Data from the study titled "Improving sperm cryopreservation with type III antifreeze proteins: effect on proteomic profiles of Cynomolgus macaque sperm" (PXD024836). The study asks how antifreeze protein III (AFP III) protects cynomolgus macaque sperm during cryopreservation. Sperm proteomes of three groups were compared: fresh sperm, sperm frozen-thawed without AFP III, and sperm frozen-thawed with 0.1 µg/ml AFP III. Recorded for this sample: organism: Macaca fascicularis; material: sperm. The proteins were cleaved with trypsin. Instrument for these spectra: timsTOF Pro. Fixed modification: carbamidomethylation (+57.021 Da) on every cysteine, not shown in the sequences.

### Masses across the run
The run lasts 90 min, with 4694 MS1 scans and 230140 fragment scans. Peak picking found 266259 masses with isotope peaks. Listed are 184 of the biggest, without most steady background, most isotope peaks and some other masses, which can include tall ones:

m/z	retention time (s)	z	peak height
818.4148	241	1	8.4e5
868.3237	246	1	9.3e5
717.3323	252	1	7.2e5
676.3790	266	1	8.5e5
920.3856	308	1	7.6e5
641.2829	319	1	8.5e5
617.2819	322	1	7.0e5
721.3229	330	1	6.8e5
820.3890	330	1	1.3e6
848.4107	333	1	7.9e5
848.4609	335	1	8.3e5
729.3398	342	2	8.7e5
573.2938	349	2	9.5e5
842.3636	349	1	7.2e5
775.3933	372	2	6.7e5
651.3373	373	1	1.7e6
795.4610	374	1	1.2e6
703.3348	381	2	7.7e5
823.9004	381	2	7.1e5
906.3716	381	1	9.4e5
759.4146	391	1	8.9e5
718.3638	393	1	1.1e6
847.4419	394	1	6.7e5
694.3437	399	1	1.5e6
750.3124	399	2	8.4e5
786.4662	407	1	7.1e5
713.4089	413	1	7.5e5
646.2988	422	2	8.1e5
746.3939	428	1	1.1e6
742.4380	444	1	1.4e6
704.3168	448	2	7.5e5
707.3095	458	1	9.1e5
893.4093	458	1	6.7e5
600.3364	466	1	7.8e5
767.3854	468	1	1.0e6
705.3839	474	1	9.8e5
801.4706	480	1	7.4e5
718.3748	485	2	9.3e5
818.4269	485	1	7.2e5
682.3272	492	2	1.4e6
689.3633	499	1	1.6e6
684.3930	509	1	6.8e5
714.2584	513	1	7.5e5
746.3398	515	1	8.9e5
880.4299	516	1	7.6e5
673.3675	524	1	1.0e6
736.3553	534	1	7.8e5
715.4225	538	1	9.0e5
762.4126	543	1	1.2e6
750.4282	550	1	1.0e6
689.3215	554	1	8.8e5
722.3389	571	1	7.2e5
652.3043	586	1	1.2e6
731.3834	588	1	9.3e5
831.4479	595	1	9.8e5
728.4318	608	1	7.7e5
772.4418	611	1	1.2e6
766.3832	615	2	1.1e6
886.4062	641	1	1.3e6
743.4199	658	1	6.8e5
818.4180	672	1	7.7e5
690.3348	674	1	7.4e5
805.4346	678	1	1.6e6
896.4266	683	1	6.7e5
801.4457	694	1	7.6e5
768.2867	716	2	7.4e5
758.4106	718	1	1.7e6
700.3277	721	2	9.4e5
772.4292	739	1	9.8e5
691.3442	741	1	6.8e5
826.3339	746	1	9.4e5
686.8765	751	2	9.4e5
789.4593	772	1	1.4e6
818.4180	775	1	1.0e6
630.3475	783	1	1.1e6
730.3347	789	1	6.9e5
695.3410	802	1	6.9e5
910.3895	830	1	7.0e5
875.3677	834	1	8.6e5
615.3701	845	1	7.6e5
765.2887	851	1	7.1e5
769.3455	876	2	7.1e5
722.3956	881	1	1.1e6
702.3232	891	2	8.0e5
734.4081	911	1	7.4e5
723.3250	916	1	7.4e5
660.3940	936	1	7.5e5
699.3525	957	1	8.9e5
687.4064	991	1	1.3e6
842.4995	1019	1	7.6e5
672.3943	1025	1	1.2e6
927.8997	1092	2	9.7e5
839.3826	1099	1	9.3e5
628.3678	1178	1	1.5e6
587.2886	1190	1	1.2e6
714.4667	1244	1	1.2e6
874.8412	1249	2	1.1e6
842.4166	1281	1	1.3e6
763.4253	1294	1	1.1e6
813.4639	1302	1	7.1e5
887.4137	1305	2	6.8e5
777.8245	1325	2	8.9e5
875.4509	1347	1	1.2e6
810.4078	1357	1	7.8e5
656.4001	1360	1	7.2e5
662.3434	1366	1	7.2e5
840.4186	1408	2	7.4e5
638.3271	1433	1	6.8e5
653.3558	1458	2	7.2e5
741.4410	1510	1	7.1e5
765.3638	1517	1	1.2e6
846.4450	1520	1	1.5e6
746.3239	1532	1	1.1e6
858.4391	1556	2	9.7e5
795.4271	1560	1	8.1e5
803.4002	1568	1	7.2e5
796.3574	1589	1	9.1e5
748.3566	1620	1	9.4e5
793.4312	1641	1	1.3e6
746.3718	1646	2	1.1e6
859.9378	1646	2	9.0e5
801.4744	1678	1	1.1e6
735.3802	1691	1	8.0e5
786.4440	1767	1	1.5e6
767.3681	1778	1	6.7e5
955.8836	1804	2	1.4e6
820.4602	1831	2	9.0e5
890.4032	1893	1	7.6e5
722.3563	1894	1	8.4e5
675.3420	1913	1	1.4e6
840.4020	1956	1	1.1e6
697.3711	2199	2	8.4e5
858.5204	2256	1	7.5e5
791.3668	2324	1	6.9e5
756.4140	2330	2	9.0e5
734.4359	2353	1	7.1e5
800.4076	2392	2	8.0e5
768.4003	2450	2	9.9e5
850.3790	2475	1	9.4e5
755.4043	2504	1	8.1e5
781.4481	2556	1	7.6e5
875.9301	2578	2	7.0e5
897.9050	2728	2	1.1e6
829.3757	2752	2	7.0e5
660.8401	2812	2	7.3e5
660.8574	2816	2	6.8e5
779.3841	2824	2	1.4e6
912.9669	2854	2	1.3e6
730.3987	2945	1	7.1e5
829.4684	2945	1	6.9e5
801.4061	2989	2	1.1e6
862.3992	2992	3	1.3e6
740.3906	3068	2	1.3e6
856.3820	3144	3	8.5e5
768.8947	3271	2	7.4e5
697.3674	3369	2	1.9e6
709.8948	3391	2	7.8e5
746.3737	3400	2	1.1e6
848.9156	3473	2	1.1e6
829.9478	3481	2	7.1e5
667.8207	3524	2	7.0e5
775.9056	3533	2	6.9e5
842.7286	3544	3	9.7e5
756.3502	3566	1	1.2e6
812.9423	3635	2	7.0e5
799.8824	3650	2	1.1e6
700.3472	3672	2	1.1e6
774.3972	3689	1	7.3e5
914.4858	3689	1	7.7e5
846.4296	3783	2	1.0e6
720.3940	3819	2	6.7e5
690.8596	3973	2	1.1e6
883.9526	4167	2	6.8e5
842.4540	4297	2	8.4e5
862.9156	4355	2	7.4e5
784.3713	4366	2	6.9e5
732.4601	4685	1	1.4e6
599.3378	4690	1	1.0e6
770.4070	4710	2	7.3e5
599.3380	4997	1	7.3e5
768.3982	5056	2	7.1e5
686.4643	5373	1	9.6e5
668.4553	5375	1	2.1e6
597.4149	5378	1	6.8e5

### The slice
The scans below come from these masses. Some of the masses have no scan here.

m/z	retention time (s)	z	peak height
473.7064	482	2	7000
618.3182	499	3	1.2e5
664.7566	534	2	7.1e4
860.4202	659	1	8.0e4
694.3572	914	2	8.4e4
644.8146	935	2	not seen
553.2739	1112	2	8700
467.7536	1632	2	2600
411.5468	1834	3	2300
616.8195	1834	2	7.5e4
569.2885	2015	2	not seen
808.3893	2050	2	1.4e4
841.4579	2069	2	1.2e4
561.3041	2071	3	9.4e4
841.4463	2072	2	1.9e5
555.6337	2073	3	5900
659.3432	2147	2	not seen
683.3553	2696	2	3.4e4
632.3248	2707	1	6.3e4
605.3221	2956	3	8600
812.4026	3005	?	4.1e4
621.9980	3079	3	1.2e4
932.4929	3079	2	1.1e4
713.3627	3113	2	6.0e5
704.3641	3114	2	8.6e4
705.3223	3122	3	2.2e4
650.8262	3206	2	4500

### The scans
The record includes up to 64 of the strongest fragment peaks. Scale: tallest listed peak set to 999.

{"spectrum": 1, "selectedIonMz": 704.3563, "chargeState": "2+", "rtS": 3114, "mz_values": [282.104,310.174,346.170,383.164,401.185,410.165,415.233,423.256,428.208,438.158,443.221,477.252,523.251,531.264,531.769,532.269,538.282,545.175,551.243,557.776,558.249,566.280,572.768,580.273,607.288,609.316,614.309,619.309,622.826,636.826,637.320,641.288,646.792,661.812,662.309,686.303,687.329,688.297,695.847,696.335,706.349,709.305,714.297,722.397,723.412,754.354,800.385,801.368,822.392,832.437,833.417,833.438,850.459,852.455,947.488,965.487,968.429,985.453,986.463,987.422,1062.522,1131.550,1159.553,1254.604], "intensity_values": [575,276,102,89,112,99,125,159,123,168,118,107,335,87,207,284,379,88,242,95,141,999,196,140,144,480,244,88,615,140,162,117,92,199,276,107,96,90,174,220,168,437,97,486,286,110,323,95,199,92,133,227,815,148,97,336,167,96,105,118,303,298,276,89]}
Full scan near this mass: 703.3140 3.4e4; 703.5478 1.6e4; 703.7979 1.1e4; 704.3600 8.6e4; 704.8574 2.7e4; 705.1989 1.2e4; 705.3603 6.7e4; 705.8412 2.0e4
Top candidate: YIS[Dehydrated]PDQLADLYK (0.90)
Fragment annotation:
566.280 → y10 2+
850.459 → y7
622.826 → y11 2+
282.104 → int. S[Dehydrated]PD
722.397 → y6
609.316 → y5
538.282 → y4
965.487 → y8
523.251 → y9-NH3 2+
1062.522 → y9
1131.550 → y10
310.174 → y2
614.309 → y11-NH3 2+
833.438 → y7-NH3
531.769 → y9 2+
695.847 → precursor-NH3 2+
968.429 → b9-NH3
423.256 → y3
558.249 → b5
428.208 → int. DQLA
443.221 → b4
686.303 → b6
986.463 → b9 13C
346.170 → b3
410.165 → int. S[Dehydrated]PDQ
947.488 → y8-H2O
985.453 → b9
557.776 → y10-NH3 2+
832.437 → y7-H2O

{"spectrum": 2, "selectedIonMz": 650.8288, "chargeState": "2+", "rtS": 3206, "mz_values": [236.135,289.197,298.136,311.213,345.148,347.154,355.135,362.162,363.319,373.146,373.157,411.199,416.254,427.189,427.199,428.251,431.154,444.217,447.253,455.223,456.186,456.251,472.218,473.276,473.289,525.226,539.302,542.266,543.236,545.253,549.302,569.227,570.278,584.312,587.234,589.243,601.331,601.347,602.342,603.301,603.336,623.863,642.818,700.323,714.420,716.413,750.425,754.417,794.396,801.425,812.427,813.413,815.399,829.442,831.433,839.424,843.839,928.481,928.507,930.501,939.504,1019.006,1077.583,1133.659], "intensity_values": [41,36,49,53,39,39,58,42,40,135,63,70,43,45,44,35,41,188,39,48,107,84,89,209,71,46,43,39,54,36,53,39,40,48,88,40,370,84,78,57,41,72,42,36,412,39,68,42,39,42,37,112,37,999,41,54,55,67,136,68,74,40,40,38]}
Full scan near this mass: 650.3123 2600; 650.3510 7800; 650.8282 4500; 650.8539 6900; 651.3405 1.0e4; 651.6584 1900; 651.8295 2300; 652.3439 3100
Top candidate: [Gln->pyro-Glu]-QNFVDLQGQLR (0.99)
Fragment annotation:
829.442 → y7
714.420 → y6
444.217 → a4
928.507 → y8
373.146 → b3
472.218 → b4
587.234 → b5
456.251 → y4-NH3
601.347 → y5
473.289 → y4
355.135 → b3-H2O
584.312 → y5-NH3
416.254 → y3
569.227 → b5-H2O
345.148 → a3
812.427 → y7-NH3
700.323 → b6

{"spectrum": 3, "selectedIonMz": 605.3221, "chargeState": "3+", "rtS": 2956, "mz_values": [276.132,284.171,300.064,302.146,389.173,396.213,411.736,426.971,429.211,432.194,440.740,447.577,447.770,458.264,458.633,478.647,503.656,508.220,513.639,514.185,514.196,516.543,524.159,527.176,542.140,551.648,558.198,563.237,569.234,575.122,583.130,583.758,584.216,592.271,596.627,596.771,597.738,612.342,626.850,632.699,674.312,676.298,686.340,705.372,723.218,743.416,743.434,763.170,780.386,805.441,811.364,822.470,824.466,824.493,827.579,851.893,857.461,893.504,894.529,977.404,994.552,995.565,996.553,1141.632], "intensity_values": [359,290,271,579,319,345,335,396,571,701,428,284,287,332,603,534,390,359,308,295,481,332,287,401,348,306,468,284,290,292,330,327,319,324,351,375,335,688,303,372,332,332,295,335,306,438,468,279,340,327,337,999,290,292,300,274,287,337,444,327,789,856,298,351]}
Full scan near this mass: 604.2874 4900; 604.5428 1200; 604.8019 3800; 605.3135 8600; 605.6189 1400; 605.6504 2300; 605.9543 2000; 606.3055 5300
Top candidate: TAGAIMQFTAPIQLSHK (0.90)
Fragment annotation:
822.470 → y7
994.552 → y9
612.342 → y5
1141.632 → y10
396.213 → b5-H2O
893.504 → y8
411.736 → y7 2+
805.441 → y7-NH3
284.171 → y2

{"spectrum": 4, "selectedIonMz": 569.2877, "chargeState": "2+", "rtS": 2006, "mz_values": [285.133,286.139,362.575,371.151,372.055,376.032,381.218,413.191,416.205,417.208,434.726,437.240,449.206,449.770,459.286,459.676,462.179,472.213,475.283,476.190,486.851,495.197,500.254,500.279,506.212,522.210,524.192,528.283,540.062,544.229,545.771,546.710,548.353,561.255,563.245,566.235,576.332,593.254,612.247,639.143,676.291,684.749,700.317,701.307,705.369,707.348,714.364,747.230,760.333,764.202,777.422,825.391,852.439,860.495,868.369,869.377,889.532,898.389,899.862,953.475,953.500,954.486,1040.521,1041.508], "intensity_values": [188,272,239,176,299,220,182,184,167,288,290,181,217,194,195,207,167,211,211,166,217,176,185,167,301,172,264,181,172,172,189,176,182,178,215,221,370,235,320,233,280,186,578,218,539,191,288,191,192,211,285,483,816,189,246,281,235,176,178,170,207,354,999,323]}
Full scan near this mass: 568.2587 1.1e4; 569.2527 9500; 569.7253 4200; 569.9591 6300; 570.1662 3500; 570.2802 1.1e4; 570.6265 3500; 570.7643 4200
Top candidate: PSTFETQSLK (0.50); else PSTFETQSIK (0.50)
The I/L forms fit the peaks equally well.
Fragment annotation for the leading candidate:
1040.521 → y9
852.439 → y7
705.369 → y6
576.332 → y5
286.139 → b3
475.283 → y4
953.500 → y8
544.229 → b5-H2O

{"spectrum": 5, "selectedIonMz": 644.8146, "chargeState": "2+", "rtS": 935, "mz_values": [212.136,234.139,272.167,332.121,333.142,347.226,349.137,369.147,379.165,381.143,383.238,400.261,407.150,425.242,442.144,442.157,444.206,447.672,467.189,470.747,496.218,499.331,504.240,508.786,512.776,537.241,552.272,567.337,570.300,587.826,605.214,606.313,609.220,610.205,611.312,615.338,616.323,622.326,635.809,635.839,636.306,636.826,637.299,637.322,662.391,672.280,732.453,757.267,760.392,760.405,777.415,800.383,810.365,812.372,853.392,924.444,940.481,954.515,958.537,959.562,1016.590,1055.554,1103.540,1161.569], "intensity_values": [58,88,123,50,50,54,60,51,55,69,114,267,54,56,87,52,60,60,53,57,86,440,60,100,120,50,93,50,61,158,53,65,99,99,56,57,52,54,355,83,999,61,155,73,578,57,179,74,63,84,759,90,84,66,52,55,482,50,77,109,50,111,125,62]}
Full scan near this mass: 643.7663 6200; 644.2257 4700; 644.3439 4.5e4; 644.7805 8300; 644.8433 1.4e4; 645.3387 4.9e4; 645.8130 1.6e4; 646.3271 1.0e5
Top candidate: QGYYDYVKPR (0.99)
Fragment annotation:
636.306 → precursor-NH3 2+
777.415 → y6
662.391 → y5
940.481 → y7
499.331 → y4
635.809 → precursor-H2O 2+
400.261 → y3
1103.540 → y8
272.167 → y2
383.238 → y3-NH3
609.220 → b5-H2O
610.205 → b5-NH3
552.272 → y8 2+
760.392 → y6-NH3
470.747 → y7 2+
605.214 → int. YYDY
442.157 → int. YYD
332.121 → b3-NH3

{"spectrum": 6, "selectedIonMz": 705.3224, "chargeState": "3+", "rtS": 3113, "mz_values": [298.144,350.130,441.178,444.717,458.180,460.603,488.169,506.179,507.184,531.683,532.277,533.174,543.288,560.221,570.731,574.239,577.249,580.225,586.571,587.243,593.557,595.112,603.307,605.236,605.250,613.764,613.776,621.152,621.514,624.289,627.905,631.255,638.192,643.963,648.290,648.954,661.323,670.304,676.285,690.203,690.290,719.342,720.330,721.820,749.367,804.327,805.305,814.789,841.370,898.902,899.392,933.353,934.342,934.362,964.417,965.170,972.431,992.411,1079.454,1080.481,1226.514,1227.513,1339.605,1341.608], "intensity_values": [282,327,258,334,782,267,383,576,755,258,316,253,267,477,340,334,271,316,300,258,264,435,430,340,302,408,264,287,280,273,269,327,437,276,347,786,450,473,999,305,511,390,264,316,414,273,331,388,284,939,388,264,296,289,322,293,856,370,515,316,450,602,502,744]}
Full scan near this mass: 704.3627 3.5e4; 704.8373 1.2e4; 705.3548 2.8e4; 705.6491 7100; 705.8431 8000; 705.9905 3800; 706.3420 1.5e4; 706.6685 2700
Top candidate: VAFDGDAVLFSDESEHFTK (0.99)
Fragment annotation:
676.285 → b7
898.902 → y16 2+
972.431 → y17 2+
1227.513 → y10 13C
1079.454 → y9
1339.605 → y11
670.304 → y11 2+
661.323 → y5
1226.514 → y10
613.764 → y10 2+
992.411 → y8
648.290 → a7
350.130 → int. FSD
532.277 → y4
605.250 → b6
841.370 → y15 2+
587.243 → b6-H2O

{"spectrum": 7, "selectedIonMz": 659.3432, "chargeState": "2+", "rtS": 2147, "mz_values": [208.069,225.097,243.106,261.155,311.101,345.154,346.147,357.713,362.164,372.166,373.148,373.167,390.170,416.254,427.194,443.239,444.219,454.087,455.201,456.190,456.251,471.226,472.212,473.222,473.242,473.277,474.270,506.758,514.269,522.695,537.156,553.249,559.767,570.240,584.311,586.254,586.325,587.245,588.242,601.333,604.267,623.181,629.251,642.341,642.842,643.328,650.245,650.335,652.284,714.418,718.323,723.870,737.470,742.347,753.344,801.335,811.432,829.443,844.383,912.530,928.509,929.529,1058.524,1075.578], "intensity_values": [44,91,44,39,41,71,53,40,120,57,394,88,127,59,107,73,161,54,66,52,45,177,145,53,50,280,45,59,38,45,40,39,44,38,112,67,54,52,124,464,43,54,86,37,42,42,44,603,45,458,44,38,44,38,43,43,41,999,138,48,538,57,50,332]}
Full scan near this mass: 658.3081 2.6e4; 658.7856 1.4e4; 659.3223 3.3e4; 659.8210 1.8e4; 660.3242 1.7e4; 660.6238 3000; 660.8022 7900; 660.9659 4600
Against scan 2, the neutral mass is about 17.03 Da heavier. Shared peaks include that scan's y3, y4, y5, y6, y7 and y8. Moved by the same mass: scan 2's b3 to 390.170, b5 to 604.267.
Top candidate: QNFVDLQGQLR (0.99)
Fragment annotation:
829.443 → y7
650.335 → precursor-H2O 2+
928.509 → y8
601.333 → y5
714.418 → y6
373.148 → b3-NH3
1075.578 → y9
473.277 → y4
471.226 → b4-H2O
472.212 → b4-NH3
390.170 → b3
584.311 → y5-NH3
225.097 → b2-H2O
586.254 → b5-H2O
416.254 → y3
372.166 → b3-H2O
456.251 → y4-NH3
243.106 → b2
604.267 → b5
811.432 → y7-H2O
357.713 → y6 2+

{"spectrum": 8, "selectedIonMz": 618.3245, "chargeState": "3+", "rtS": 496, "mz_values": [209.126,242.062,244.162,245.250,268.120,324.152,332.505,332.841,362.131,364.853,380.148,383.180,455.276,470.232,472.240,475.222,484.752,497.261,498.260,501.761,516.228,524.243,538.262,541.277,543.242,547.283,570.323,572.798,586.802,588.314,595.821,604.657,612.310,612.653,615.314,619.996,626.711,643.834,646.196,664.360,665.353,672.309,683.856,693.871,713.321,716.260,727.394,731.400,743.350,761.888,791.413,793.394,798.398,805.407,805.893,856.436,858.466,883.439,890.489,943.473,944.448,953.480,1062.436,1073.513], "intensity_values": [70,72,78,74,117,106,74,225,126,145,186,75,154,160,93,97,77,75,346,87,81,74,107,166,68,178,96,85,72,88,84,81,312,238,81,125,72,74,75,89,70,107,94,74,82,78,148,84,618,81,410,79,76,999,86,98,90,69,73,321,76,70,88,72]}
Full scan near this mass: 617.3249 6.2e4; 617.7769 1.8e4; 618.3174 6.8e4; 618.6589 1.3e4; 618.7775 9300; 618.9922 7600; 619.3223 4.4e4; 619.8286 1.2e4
Top candidate: RQPCPVTRPPPPPEPK (0.35)
Fragment annotation:
805.407 → b14 2+
498.260 → b8 2+
612.653 → precursor-NH3 3+
538.262 → b9-NH3 2+
324.152 → int. PPE
683.856 → b12-NH3 2+
858.466 → y8
664.360 → y6
244.162 → y2
524.243 → b4-H2O
643.834 → b11 2+
586.802 → b10-NH3 2+

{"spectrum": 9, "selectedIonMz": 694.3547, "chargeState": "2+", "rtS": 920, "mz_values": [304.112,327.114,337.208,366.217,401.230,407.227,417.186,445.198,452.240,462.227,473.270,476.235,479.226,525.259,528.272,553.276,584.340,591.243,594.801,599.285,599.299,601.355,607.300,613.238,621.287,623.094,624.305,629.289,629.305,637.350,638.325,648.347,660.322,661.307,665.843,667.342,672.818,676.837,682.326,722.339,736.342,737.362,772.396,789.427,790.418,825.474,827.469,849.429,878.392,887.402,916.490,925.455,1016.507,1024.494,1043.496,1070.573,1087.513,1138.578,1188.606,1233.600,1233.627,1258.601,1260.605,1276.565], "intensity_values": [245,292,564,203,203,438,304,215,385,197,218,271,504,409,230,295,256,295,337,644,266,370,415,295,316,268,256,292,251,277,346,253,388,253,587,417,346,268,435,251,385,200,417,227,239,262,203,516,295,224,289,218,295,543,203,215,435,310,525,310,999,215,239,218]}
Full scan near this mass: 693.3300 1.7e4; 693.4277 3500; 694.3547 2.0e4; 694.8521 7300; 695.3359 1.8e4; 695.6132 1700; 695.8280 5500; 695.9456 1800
Top candidate: GPPLSSLHHWEK (0.99)
Fragment annotation:
1233.627 → y10
665.843 → y11 2+
849.429 → y6
452.240 → b5
736.342 → y5
599.299 → y4
789.427 → b8
445.198 → y3-NH3
462.227 → y3

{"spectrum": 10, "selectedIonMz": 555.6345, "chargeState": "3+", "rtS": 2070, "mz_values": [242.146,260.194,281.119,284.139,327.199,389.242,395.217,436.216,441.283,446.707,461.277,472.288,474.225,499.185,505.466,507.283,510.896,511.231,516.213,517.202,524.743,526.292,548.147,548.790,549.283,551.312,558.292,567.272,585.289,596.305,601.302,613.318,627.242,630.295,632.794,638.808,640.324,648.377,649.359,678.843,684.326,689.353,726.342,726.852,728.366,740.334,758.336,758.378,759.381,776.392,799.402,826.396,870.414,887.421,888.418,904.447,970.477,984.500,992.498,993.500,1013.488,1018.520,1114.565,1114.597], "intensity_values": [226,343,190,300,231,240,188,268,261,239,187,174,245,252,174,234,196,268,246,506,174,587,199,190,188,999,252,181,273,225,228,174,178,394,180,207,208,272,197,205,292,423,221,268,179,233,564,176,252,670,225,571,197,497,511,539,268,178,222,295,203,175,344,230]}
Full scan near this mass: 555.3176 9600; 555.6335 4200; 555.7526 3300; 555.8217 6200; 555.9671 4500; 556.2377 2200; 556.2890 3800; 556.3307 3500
Top candidate: LVLNQ[Ammonia-loss]PLQSYHELK (0.40); else LVLN[Ammonia-loss]QPLQSYHELK (0.20)
The fragments leave the site open.
Fragment annotation for the leading candidate:
551.312 → b5
776.392 → y6
526.292 → y4
904.447 → y7
888.418 → y7-NH3 13C
517.202 → int. SYHE
887.421 → y7-NH3
689.353 → y5
260.194 → y2
648.377 → b6
436.216 → int. LNQ[Ammonia-loss]P
759.381 → y6-NH3
389.242 → y3
327.199 → int. VLN
1114.597 → y9
548.790 → y9-H2O 2+
549.283 → y9-NH3 2+
758.378 → y6-H2O
613.318 → y10 2+

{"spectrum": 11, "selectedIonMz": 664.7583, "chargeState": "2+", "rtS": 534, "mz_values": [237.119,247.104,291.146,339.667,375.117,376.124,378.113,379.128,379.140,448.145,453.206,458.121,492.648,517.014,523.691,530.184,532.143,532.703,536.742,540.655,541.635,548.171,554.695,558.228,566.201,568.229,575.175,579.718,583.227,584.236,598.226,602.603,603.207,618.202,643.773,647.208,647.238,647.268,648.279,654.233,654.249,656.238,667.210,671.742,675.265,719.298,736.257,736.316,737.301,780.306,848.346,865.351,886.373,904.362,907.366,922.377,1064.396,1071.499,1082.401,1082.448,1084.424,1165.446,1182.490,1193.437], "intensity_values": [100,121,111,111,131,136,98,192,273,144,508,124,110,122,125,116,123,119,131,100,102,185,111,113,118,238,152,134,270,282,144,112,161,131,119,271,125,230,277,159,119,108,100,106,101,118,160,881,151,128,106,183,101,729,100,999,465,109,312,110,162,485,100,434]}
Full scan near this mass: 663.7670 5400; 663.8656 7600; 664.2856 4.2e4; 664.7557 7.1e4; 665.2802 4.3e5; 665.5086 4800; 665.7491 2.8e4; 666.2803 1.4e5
Top candidate: YT[Dehydrated]CGEAPDYDR (0.50); else YTCGE[Dehydrated]APDYDR (0.25)
The fragments leave the site open.
Fragment annotation for the leading candidate:
922.377 → y8
736.316 → y6
904.362 → y8-H2O
453.206 → y3
1165.446 → y10
1064.396 → y9-H2O
1082.401 → y9
379.140 → a3
583.227 → y10 2+
568.229 → y4
647.268 → y5-H2O
865.351 → y7
575.175 → b5-H2O
247.104 → b2
532.703 → y9-H2O 2+
719.298 → y6-NH3
656.238 → precursor-NH3 2+
848.346 → y7-NH3

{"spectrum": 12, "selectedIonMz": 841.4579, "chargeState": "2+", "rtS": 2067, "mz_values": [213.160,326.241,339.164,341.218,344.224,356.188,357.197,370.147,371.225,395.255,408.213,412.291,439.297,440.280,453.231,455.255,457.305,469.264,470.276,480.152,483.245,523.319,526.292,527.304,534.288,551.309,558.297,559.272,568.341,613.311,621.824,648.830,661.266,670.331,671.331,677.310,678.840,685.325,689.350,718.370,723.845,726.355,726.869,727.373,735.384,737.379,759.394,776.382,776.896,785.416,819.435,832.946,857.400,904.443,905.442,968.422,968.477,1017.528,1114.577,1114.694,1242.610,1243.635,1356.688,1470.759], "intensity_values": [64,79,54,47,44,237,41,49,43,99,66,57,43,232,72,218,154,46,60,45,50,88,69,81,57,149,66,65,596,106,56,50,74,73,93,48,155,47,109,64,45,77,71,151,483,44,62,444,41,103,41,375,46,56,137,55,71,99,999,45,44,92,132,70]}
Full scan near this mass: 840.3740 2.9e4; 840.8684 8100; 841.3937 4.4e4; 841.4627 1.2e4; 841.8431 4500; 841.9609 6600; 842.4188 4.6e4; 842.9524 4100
Top candidate: LVLNQPLQSYHELK (0.99)
Fragment annotation:
1114.577 → y9
568.341 → b5
735.384 → y12 2+
776.382 → y6
832.946 → precursor-NH3 2+
356.188 → int. LNQ
440.280 → b4
455.255 → int. VLNQ
678.840 → y11 2+
551.309 → b5-NH3
1356.688 → y11
689.350 → y5
613.311 → y10-NH3 2+
1017.528 → y8
326.241 → b3
726.355 → int. PLQSYH
670.331 → y11-NH3 2+
726.869 → y12-NH3 2+
526.292 → y4
213.160 → b2
759.394 → b13-H2O 2+
412.291 → a4
621.824 → y10 2+
904.443 → y7
371.225 → y3-H2O

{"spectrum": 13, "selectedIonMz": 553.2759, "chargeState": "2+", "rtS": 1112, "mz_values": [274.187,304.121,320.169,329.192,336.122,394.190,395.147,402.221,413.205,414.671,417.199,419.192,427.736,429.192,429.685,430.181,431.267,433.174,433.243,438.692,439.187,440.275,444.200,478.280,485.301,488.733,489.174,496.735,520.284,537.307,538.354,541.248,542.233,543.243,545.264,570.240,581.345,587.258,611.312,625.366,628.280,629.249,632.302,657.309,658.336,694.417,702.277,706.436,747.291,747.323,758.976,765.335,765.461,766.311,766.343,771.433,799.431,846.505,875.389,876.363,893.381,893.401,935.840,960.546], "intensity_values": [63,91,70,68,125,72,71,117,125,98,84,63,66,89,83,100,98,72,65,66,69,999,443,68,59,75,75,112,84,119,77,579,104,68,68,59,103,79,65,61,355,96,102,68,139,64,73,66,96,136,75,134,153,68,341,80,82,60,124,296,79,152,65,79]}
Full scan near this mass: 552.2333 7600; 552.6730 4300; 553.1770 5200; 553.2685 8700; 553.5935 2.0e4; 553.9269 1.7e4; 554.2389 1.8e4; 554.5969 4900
Top candidate: IVQHSPHCK (0.99)
Fragment annotation:
541.248 → y4
444.200 → y3
628.280 → y5
876.363 → y7-NH3
893.401 → y7
747.323 → y6-H2O
765.335 → y6
875.389 → y7-H2O
496.735 → y8 2+
799.431 → b7
395.147 → int. PHC
478.280 → b4
438.692 → y7-NH3 2+

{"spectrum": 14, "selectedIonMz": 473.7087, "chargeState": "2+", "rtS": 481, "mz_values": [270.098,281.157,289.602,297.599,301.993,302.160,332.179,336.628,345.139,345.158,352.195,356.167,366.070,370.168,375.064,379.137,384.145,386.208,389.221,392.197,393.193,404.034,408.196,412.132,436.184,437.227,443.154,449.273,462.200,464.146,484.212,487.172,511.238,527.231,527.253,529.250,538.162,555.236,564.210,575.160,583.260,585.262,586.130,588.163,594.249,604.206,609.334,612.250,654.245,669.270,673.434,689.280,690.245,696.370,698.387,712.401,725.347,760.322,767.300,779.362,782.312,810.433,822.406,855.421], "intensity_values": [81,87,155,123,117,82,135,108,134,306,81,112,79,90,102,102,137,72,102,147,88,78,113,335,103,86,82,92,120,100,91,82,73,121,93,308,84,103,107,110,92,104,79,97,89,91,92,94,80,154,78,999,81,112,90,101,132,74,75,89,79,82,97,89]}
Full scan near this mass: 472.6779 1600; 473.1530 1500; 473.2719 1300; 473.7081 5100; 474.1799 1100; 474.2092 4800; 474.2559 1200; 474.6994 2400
Top candidate: GSICHGGMK (0.99)
Fragment annotation:
689.280 → y6
529.250 → y5
669.270 → b7
392.197 → y4
345.139 → y6 2+
336.628 → y6-NH3 2+
612.250 → b6

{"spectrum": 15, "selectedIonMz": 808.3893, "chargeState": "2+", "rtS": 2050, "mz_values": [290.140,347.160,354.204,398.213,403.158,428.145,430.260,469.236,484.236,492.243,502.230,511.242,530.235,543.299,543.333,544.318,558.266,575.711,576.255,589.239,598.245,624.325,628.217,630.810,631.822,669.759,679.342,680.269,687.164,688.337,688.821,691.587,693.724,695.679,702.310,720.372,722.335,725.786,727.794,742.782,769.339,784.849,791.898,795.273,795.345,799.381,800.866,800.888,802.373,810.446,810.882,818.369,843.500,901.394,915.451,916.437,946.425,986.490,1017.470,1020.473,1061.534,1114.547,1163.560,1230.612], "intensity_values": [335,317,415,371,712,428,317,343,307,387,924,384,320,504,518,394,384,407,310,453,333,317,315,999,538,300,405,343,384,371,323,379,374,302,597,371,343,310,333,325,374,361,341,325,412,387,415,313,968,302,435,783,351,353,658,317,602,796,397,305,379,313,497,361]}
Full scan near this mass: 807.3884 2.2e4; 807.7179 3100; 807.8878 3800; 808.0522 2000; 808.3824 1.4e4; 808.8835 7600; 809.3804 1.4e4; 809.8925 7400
Top candidate: MGVDVQALNNQVGDR (0.90)
Fragment annotation:
802.373 → y7
502.230 → b5
986.490 → y9
403.158 → b4
915.451 → y8
799.381 → precursor-H2O 2+
688.337 → y6
290.140 → y2
347.160 → y3
1114.547 → y10

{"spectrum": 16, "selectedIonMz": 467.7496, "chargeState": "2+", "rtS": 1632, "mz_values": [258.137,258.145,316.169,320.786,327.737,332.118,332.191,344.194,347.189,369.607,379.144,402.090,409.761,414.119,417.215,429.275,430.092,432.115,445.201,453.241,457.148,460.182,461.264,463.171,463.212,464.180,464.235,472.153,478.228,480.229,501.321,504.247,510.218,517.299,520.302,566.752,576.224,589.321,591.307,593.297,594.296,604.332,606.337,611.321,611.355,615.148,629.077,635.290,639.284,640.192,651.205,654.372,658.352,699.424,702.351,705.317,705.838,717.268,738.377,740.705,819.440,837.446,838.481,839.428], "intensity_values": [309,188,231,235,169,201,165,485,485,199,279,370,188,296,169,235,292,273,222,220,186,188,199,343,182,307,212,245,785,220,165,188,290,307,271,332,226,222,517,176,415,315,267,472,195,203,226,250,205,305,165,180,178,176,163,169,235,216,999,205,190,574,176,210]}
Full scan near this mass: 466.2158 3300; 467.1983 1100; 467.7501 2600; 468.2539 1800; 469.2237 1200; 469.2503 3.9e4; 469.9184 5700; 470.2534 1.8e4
Top candidate: PVFIMAEK (0.99)
Fragment annotation:
738.377 → y6
478.228 → y4
837.446 → y7
591.307 → y5
344.194 → b3
347.189 → y3
819.440 → y7-H2O
258.145 → y2-H2O

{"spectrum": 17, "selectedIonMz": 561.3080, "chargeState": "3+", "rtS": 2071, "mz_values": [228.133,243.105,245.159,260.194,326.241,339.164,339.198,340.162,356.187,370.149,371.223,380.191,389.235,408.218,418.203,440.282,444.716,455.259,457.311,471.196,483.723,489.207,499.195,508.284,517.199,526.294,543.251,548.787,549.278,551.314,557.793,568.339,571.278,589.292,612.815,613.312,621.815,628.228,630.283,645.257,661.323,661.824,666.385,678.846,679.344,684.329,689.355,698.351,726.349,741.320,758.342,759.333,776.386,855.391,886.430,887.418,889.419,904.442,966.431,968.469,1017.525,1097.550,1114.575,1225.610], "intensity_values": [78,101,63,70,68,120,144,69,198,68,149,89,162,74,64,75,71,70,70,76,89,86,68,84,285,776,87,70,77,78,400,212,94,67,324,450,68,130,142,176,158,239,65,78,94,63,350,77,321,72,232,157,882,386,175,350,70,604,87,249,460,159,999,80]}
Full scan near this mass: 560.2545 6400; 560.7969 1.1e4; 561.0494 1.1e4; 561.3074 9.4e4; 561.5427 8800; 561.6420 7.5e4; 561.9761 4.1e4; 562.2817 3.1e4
The same neutral mass as scan 12, at another charge and at about the same time. The peaks in common include scan 12's y4, y5, y6, y7, y8, y9, y10 2+ and y11 2+.
Top candidate: LVLNQPLQSYHELK (0.99)
Fragment annotation:
1114.575 → y9
776.386 → y6
526.294 → y4
904.442 → y7
1017.525 → y8
613.312 → y10-NH3 2+
557.793 → y9 2+
689.355 → y5
887.418 → y7-NH3
612.815 → y10-H2O 2+
726.349 → int. PLQSYH
517.199 → int. SYHE
568.339 → b5
356.187 → int. LNQ
886.430 → y7-H2O
389.235 → y3
1097.550 → y9-NH3
371.223 → y3-H2O
339.198 → int. QPL
243.105 → int. NQ
679.344 → y11 2+ 13C
380.191 → int. HEL
543.251 → int. YHEL
508.284 → y4-H2O
1225.610 → y10-NH3
678.846 → y11 2+
551.314 → b5-NH3
228.133 → int. LN
549.278 → y9-NH3 2+
440.282 → b4
455.259 → int. VLNQ
260.194 → y2
548.787 → y9-H2O 2+
326.241 → b3
621.815 → y10 2+
589.292 → int. PLQSY

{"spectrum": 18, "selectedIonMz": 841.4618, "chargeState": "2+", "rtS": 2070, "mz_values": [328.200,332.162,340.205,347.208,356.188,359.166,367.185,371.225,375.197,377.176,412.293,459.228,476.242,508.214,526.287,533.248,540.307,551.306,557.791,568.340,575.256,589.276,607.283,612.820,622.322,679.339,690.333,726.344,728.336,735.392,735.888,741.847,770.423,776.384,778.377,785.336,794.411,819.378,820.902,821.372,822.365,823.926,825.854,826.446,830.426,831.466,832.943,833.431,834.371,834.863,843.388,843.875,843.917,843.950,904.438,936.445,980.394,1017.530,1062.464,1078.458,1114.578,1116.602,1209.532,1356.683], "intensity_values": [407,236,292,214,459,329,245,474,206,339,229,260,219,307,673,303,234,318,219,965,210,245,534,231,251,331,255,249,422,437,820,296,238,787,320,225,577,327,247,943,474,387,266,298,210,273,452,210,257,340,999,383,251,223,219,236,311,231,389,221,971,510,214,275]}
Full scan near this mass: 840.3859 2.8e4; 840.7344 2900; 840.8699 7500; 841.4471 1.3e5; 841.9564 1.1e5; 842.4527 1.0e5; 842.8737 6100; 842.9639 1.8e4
Same neutral mass as scan 17, in a different charge state and at about the same time. The peaks in common include that scan's b5, y4, y6, y7, y8, y9 and y9 2+.
Top candidate: LVLNQPLQSYHELK (0.90)
Fragment annotation:
1114.578 → y9
568.340 → b5
776.384 → y6
526.287 → y4
371.225 → y3-H2O
356.188 → int. LNQ
832.943 → precursor-NH3 2+
735.392 → y12 2+
551.306 → b5-NH3
1356.683 → y11
726.344 → int. PLQSYH
612.820 → y10-H2O 2+
1017.530 → y8
557.791 → y9 2+
904.438 → y7

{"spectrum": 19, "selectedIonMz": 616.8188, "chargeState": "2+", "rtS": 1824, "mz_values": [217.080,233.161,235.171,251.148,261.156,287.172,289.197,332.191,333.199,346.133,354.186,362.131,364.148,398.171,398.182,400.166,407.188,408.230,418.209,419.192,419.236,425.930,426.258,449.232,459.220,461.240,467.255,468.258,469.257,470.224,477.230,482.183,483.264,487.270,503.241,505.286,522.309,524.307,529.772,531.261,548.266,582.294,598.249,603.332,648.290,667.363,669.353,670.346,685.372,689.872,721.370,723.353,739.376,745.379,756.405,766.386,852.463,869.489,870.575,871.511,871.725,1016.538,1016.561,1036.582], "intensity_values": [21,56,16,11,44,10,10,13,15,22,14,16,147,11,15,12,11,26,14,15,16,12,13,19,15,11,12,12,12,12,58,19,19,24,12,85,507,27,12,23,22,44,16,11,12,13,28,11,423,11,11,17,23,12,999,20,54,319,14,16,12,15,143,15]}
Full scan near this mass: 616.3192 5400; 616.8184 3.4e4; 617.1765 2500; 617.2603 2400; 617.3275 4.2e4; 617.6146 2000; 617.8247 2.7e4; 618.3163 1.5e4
Top candidate: SEFIAYPHLR (0.99)
Fragment annotation:
756.405 → y6
522.309 → y4
685.372 → y5
869.489 → y7
364.148 → b3
1016.561 → y8
505.286 → y4-NH3
477.230 → b4
233.161 → int. FI-CO
852.463 → y7-NH3
261.156 → int. FI
408.230 → y3-NH3
739.376 → y6-NH3
346.133 → b3-H2O
548.266 → b5
217.080 → b2
449.232 → a4
398.182 → int. YPH
459.220 → b4-H2O
332.191 → int. FIA
251.148 → int. HL

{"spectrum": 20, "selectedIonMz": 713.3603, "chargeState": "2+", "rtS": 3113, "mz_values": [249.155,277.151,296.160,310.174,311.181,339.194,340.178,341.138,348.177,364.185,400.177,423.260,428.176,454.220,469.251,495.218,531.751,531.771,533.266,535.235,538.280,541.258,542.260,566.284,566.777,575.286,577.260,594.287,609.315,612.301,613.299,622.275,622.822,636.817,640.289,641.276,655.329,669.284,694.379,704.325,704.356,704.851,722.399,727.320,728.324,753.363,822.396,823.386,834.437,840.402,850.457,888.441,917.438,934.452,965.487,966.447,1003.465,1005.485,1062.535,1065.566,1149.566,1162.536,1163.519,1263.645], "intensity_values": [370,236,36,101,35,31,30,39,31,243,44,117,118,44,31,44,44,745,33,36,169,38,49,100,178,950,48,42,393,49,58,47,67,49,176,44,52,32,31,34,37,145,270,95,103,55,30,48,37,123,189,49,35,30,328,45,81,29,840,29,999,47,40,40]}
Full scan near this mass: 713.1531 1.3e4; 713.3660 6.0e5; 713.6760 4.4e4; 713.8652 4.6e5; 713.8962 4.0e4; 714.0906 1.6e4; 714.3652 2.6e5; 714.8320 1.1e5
Relative to scan 1, the neutral mass is about 18.01 Da heavier. The peaks in common include that scan's y3, y4, y5, y6, y7, y8, y9 and y9 2+. Moved by the same mass, divided by the ion's charge: scan 1's b3 to 364.185, b6 to 704.325, b9 to 1003.465, y10 to 1149.566, y10 2+ to 575.286.
Top candidate: YISPDQLADLYK (0.99)
Fragment annotation:
1149.566 → y10
575.286 → y10 2+
1062.535 → y9
531.771 → y9 2+
609.315 → y5
249.155 → a2
965.487 → y8
722.399 → y6
364.185 → b3
277.151 → b2
850.457 → y7
566.777 → y10-NH3 2+
640.289 → int. PDQLAD
538.280 → y4
704.851 → precursor-NH3 2+
428.176 → int. SPDQ
423.260 → y3
310.174 → y2
566.284 → y10-H2O 2+
1003.465 → b9
622.822 → y11-H2O 2+
888.441 → b8
704.356 → precursor-H2O 2+
704.325 → b6

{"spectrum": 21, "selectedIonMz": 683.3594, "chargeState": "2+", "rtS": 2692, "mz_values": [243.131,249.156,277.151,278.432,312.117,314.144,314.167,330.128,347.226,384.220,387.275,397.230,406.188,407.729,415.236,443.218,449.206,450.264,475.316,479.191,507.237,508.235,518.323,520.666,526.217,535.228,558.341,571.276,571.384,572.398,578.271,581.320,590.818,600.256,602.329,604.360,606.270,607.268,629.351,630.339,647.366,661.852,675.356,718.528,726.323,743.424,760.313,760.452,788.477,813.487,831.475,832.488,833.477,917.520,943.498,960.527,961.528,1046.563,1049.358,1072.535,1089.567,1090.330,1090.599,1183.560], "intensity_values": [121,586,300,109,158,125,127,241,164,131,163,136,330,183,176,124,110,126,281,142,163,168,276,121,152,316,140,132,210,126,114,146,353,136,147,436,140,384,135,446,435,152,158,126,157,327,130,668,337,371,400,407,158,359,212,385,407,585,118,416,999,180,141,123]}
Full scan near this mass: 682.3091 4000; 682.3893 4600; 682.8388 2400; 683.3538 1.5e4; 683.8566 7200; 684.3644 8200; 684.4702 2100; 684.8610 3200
Top candidate: YIEEAIEK[Carbamyl]LSK (0.90)
Fragment annotation:
1089.567 → y9
760.452 → y6
249.156 → a2
630.339 → y5-NH3
647.366 → y5
1072.535 → y9-NH3
961.528 → y8 13C
960.527 → y8
743.424 → y6-NH3
277.151 → b2
518.323 → y4
330.128 → int. EEA
943.498 → y8-NH3
407.729 → y7-NH3 2+
347.226 → y3
312.117 → int. EEA-H2O
606.270 → b5
629.351 → y5-H2O
314.167 → int. EAI

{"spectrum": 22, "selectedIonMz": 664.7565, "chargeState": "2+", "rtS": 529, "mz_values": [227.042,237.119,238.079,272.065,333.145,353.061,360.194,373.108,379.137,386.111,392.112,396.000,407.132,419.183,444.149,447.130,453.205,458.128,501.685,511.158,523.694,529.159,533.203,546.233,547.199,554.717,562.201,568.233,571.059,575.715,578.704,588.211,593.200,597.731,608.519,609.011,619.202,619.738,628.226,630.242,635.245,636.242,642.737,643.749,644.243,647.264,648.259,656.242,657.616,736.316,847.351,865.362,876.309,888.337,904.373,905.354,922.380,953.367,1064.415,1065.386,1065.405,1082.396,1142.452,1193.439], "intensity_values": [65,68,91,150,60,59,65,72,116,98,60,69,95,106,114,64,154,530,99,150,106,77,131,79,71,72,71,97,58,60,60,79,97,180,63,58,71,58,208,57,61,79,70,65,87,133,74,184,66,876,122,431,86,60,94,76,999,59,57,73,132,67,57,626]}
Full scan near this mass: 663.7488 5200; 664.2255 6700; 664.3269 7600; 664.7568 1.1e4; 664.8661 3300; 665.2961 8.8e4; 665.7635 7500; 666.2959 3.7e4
Top candidate: unidentified

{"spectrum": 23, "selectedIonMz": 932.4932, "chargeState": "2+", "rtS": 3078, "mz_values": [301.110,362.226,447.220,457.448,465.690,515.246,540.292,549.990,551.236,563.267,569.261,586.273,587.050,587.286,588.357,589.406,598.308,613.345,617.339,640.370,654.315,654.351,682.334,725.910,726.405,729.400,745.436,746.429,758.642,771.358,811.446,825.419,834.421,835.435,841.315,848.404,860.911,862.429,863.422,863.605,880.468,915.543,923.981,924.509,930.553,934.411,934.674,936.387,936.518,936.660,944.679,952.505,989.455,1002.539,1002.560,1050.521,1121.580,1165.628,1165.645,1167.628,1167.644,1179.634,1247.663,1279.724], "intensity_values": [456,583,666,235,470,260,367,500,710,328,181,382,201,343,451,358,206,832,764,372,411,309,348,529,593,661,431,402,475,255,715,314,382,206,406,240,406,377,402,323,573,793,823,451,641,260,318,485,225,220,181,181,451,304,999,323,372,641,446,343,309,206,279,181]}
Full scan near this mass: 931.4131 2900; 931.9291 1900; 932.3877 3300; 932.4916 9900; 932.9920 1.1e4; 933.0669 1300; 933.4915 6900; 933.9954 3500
Top candidate: NEGITALYSGLKPTMIR (0.99)
Fragment annotation:
1002.560 → y9
923.981 → precursor-NH3 2+
915.543 → y8
617.339 → y5
725.910 → y13 2+
301.110 → b3
989.455 → b10-NH3
1165.645 → y10
745.436 → y6
586.273 → b6
862.429 → b8
682.334 → b7-NH3
1247.663 → b12
515.246 → b5
569.261 → b6-NH3

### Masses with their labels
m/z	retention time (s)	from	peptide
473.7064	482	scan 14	GSICHGGMK
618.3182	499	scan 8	RQPCPVTRPPPPPEPK (only a guess)
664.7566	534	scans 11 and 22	YT[Dehydrated]CGEAPDYDR (only a guess)
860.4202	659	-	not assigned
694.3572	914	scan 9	GPPLSSLHHWEK
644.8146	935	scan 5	QGYYDYVKPR
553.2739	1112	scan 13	IVQHSPHCK
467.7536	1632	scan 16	PVFIMAEK
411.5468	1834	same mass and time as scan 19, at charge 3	SEFIAYPHLR
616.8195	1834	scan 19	SEFIAYPHLR
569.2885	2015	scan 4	PSTFETQSLK (I or L uncertain)
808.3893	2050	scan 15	MGVDVQALNNQVGDR
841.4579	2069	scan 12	LVLNQPLQSYHELK
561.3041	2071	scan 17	LVLNQPLQSYHELK
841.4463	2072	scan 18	LVLNQPLQSYHELK
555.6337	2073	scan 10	LVLNQ[Ammonia-loss]PLQSYHELK (only a guess)
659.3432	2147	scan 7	QNFVDLQGQLR
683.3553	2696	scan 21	YIEEAIEK[Carbamyl]LSK
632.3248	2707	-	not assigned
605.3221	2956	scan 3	TAGAIMQFTAPIQLSHK
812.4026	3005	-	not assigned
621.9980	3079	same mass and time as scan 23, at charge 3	NEGITALYSGLKPTMIR
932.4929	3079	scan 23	NEGITALYSGLKPTMIR
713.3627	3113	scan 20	YISPDQLADLYK
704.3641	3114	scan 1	YIS[Dehydrated]PDQLADLYK
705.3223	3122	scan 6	VAFDGDAVLFSDESEHFTK
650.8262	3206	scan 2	[Gln->pyro-Glu]-QNFVDLQGQLR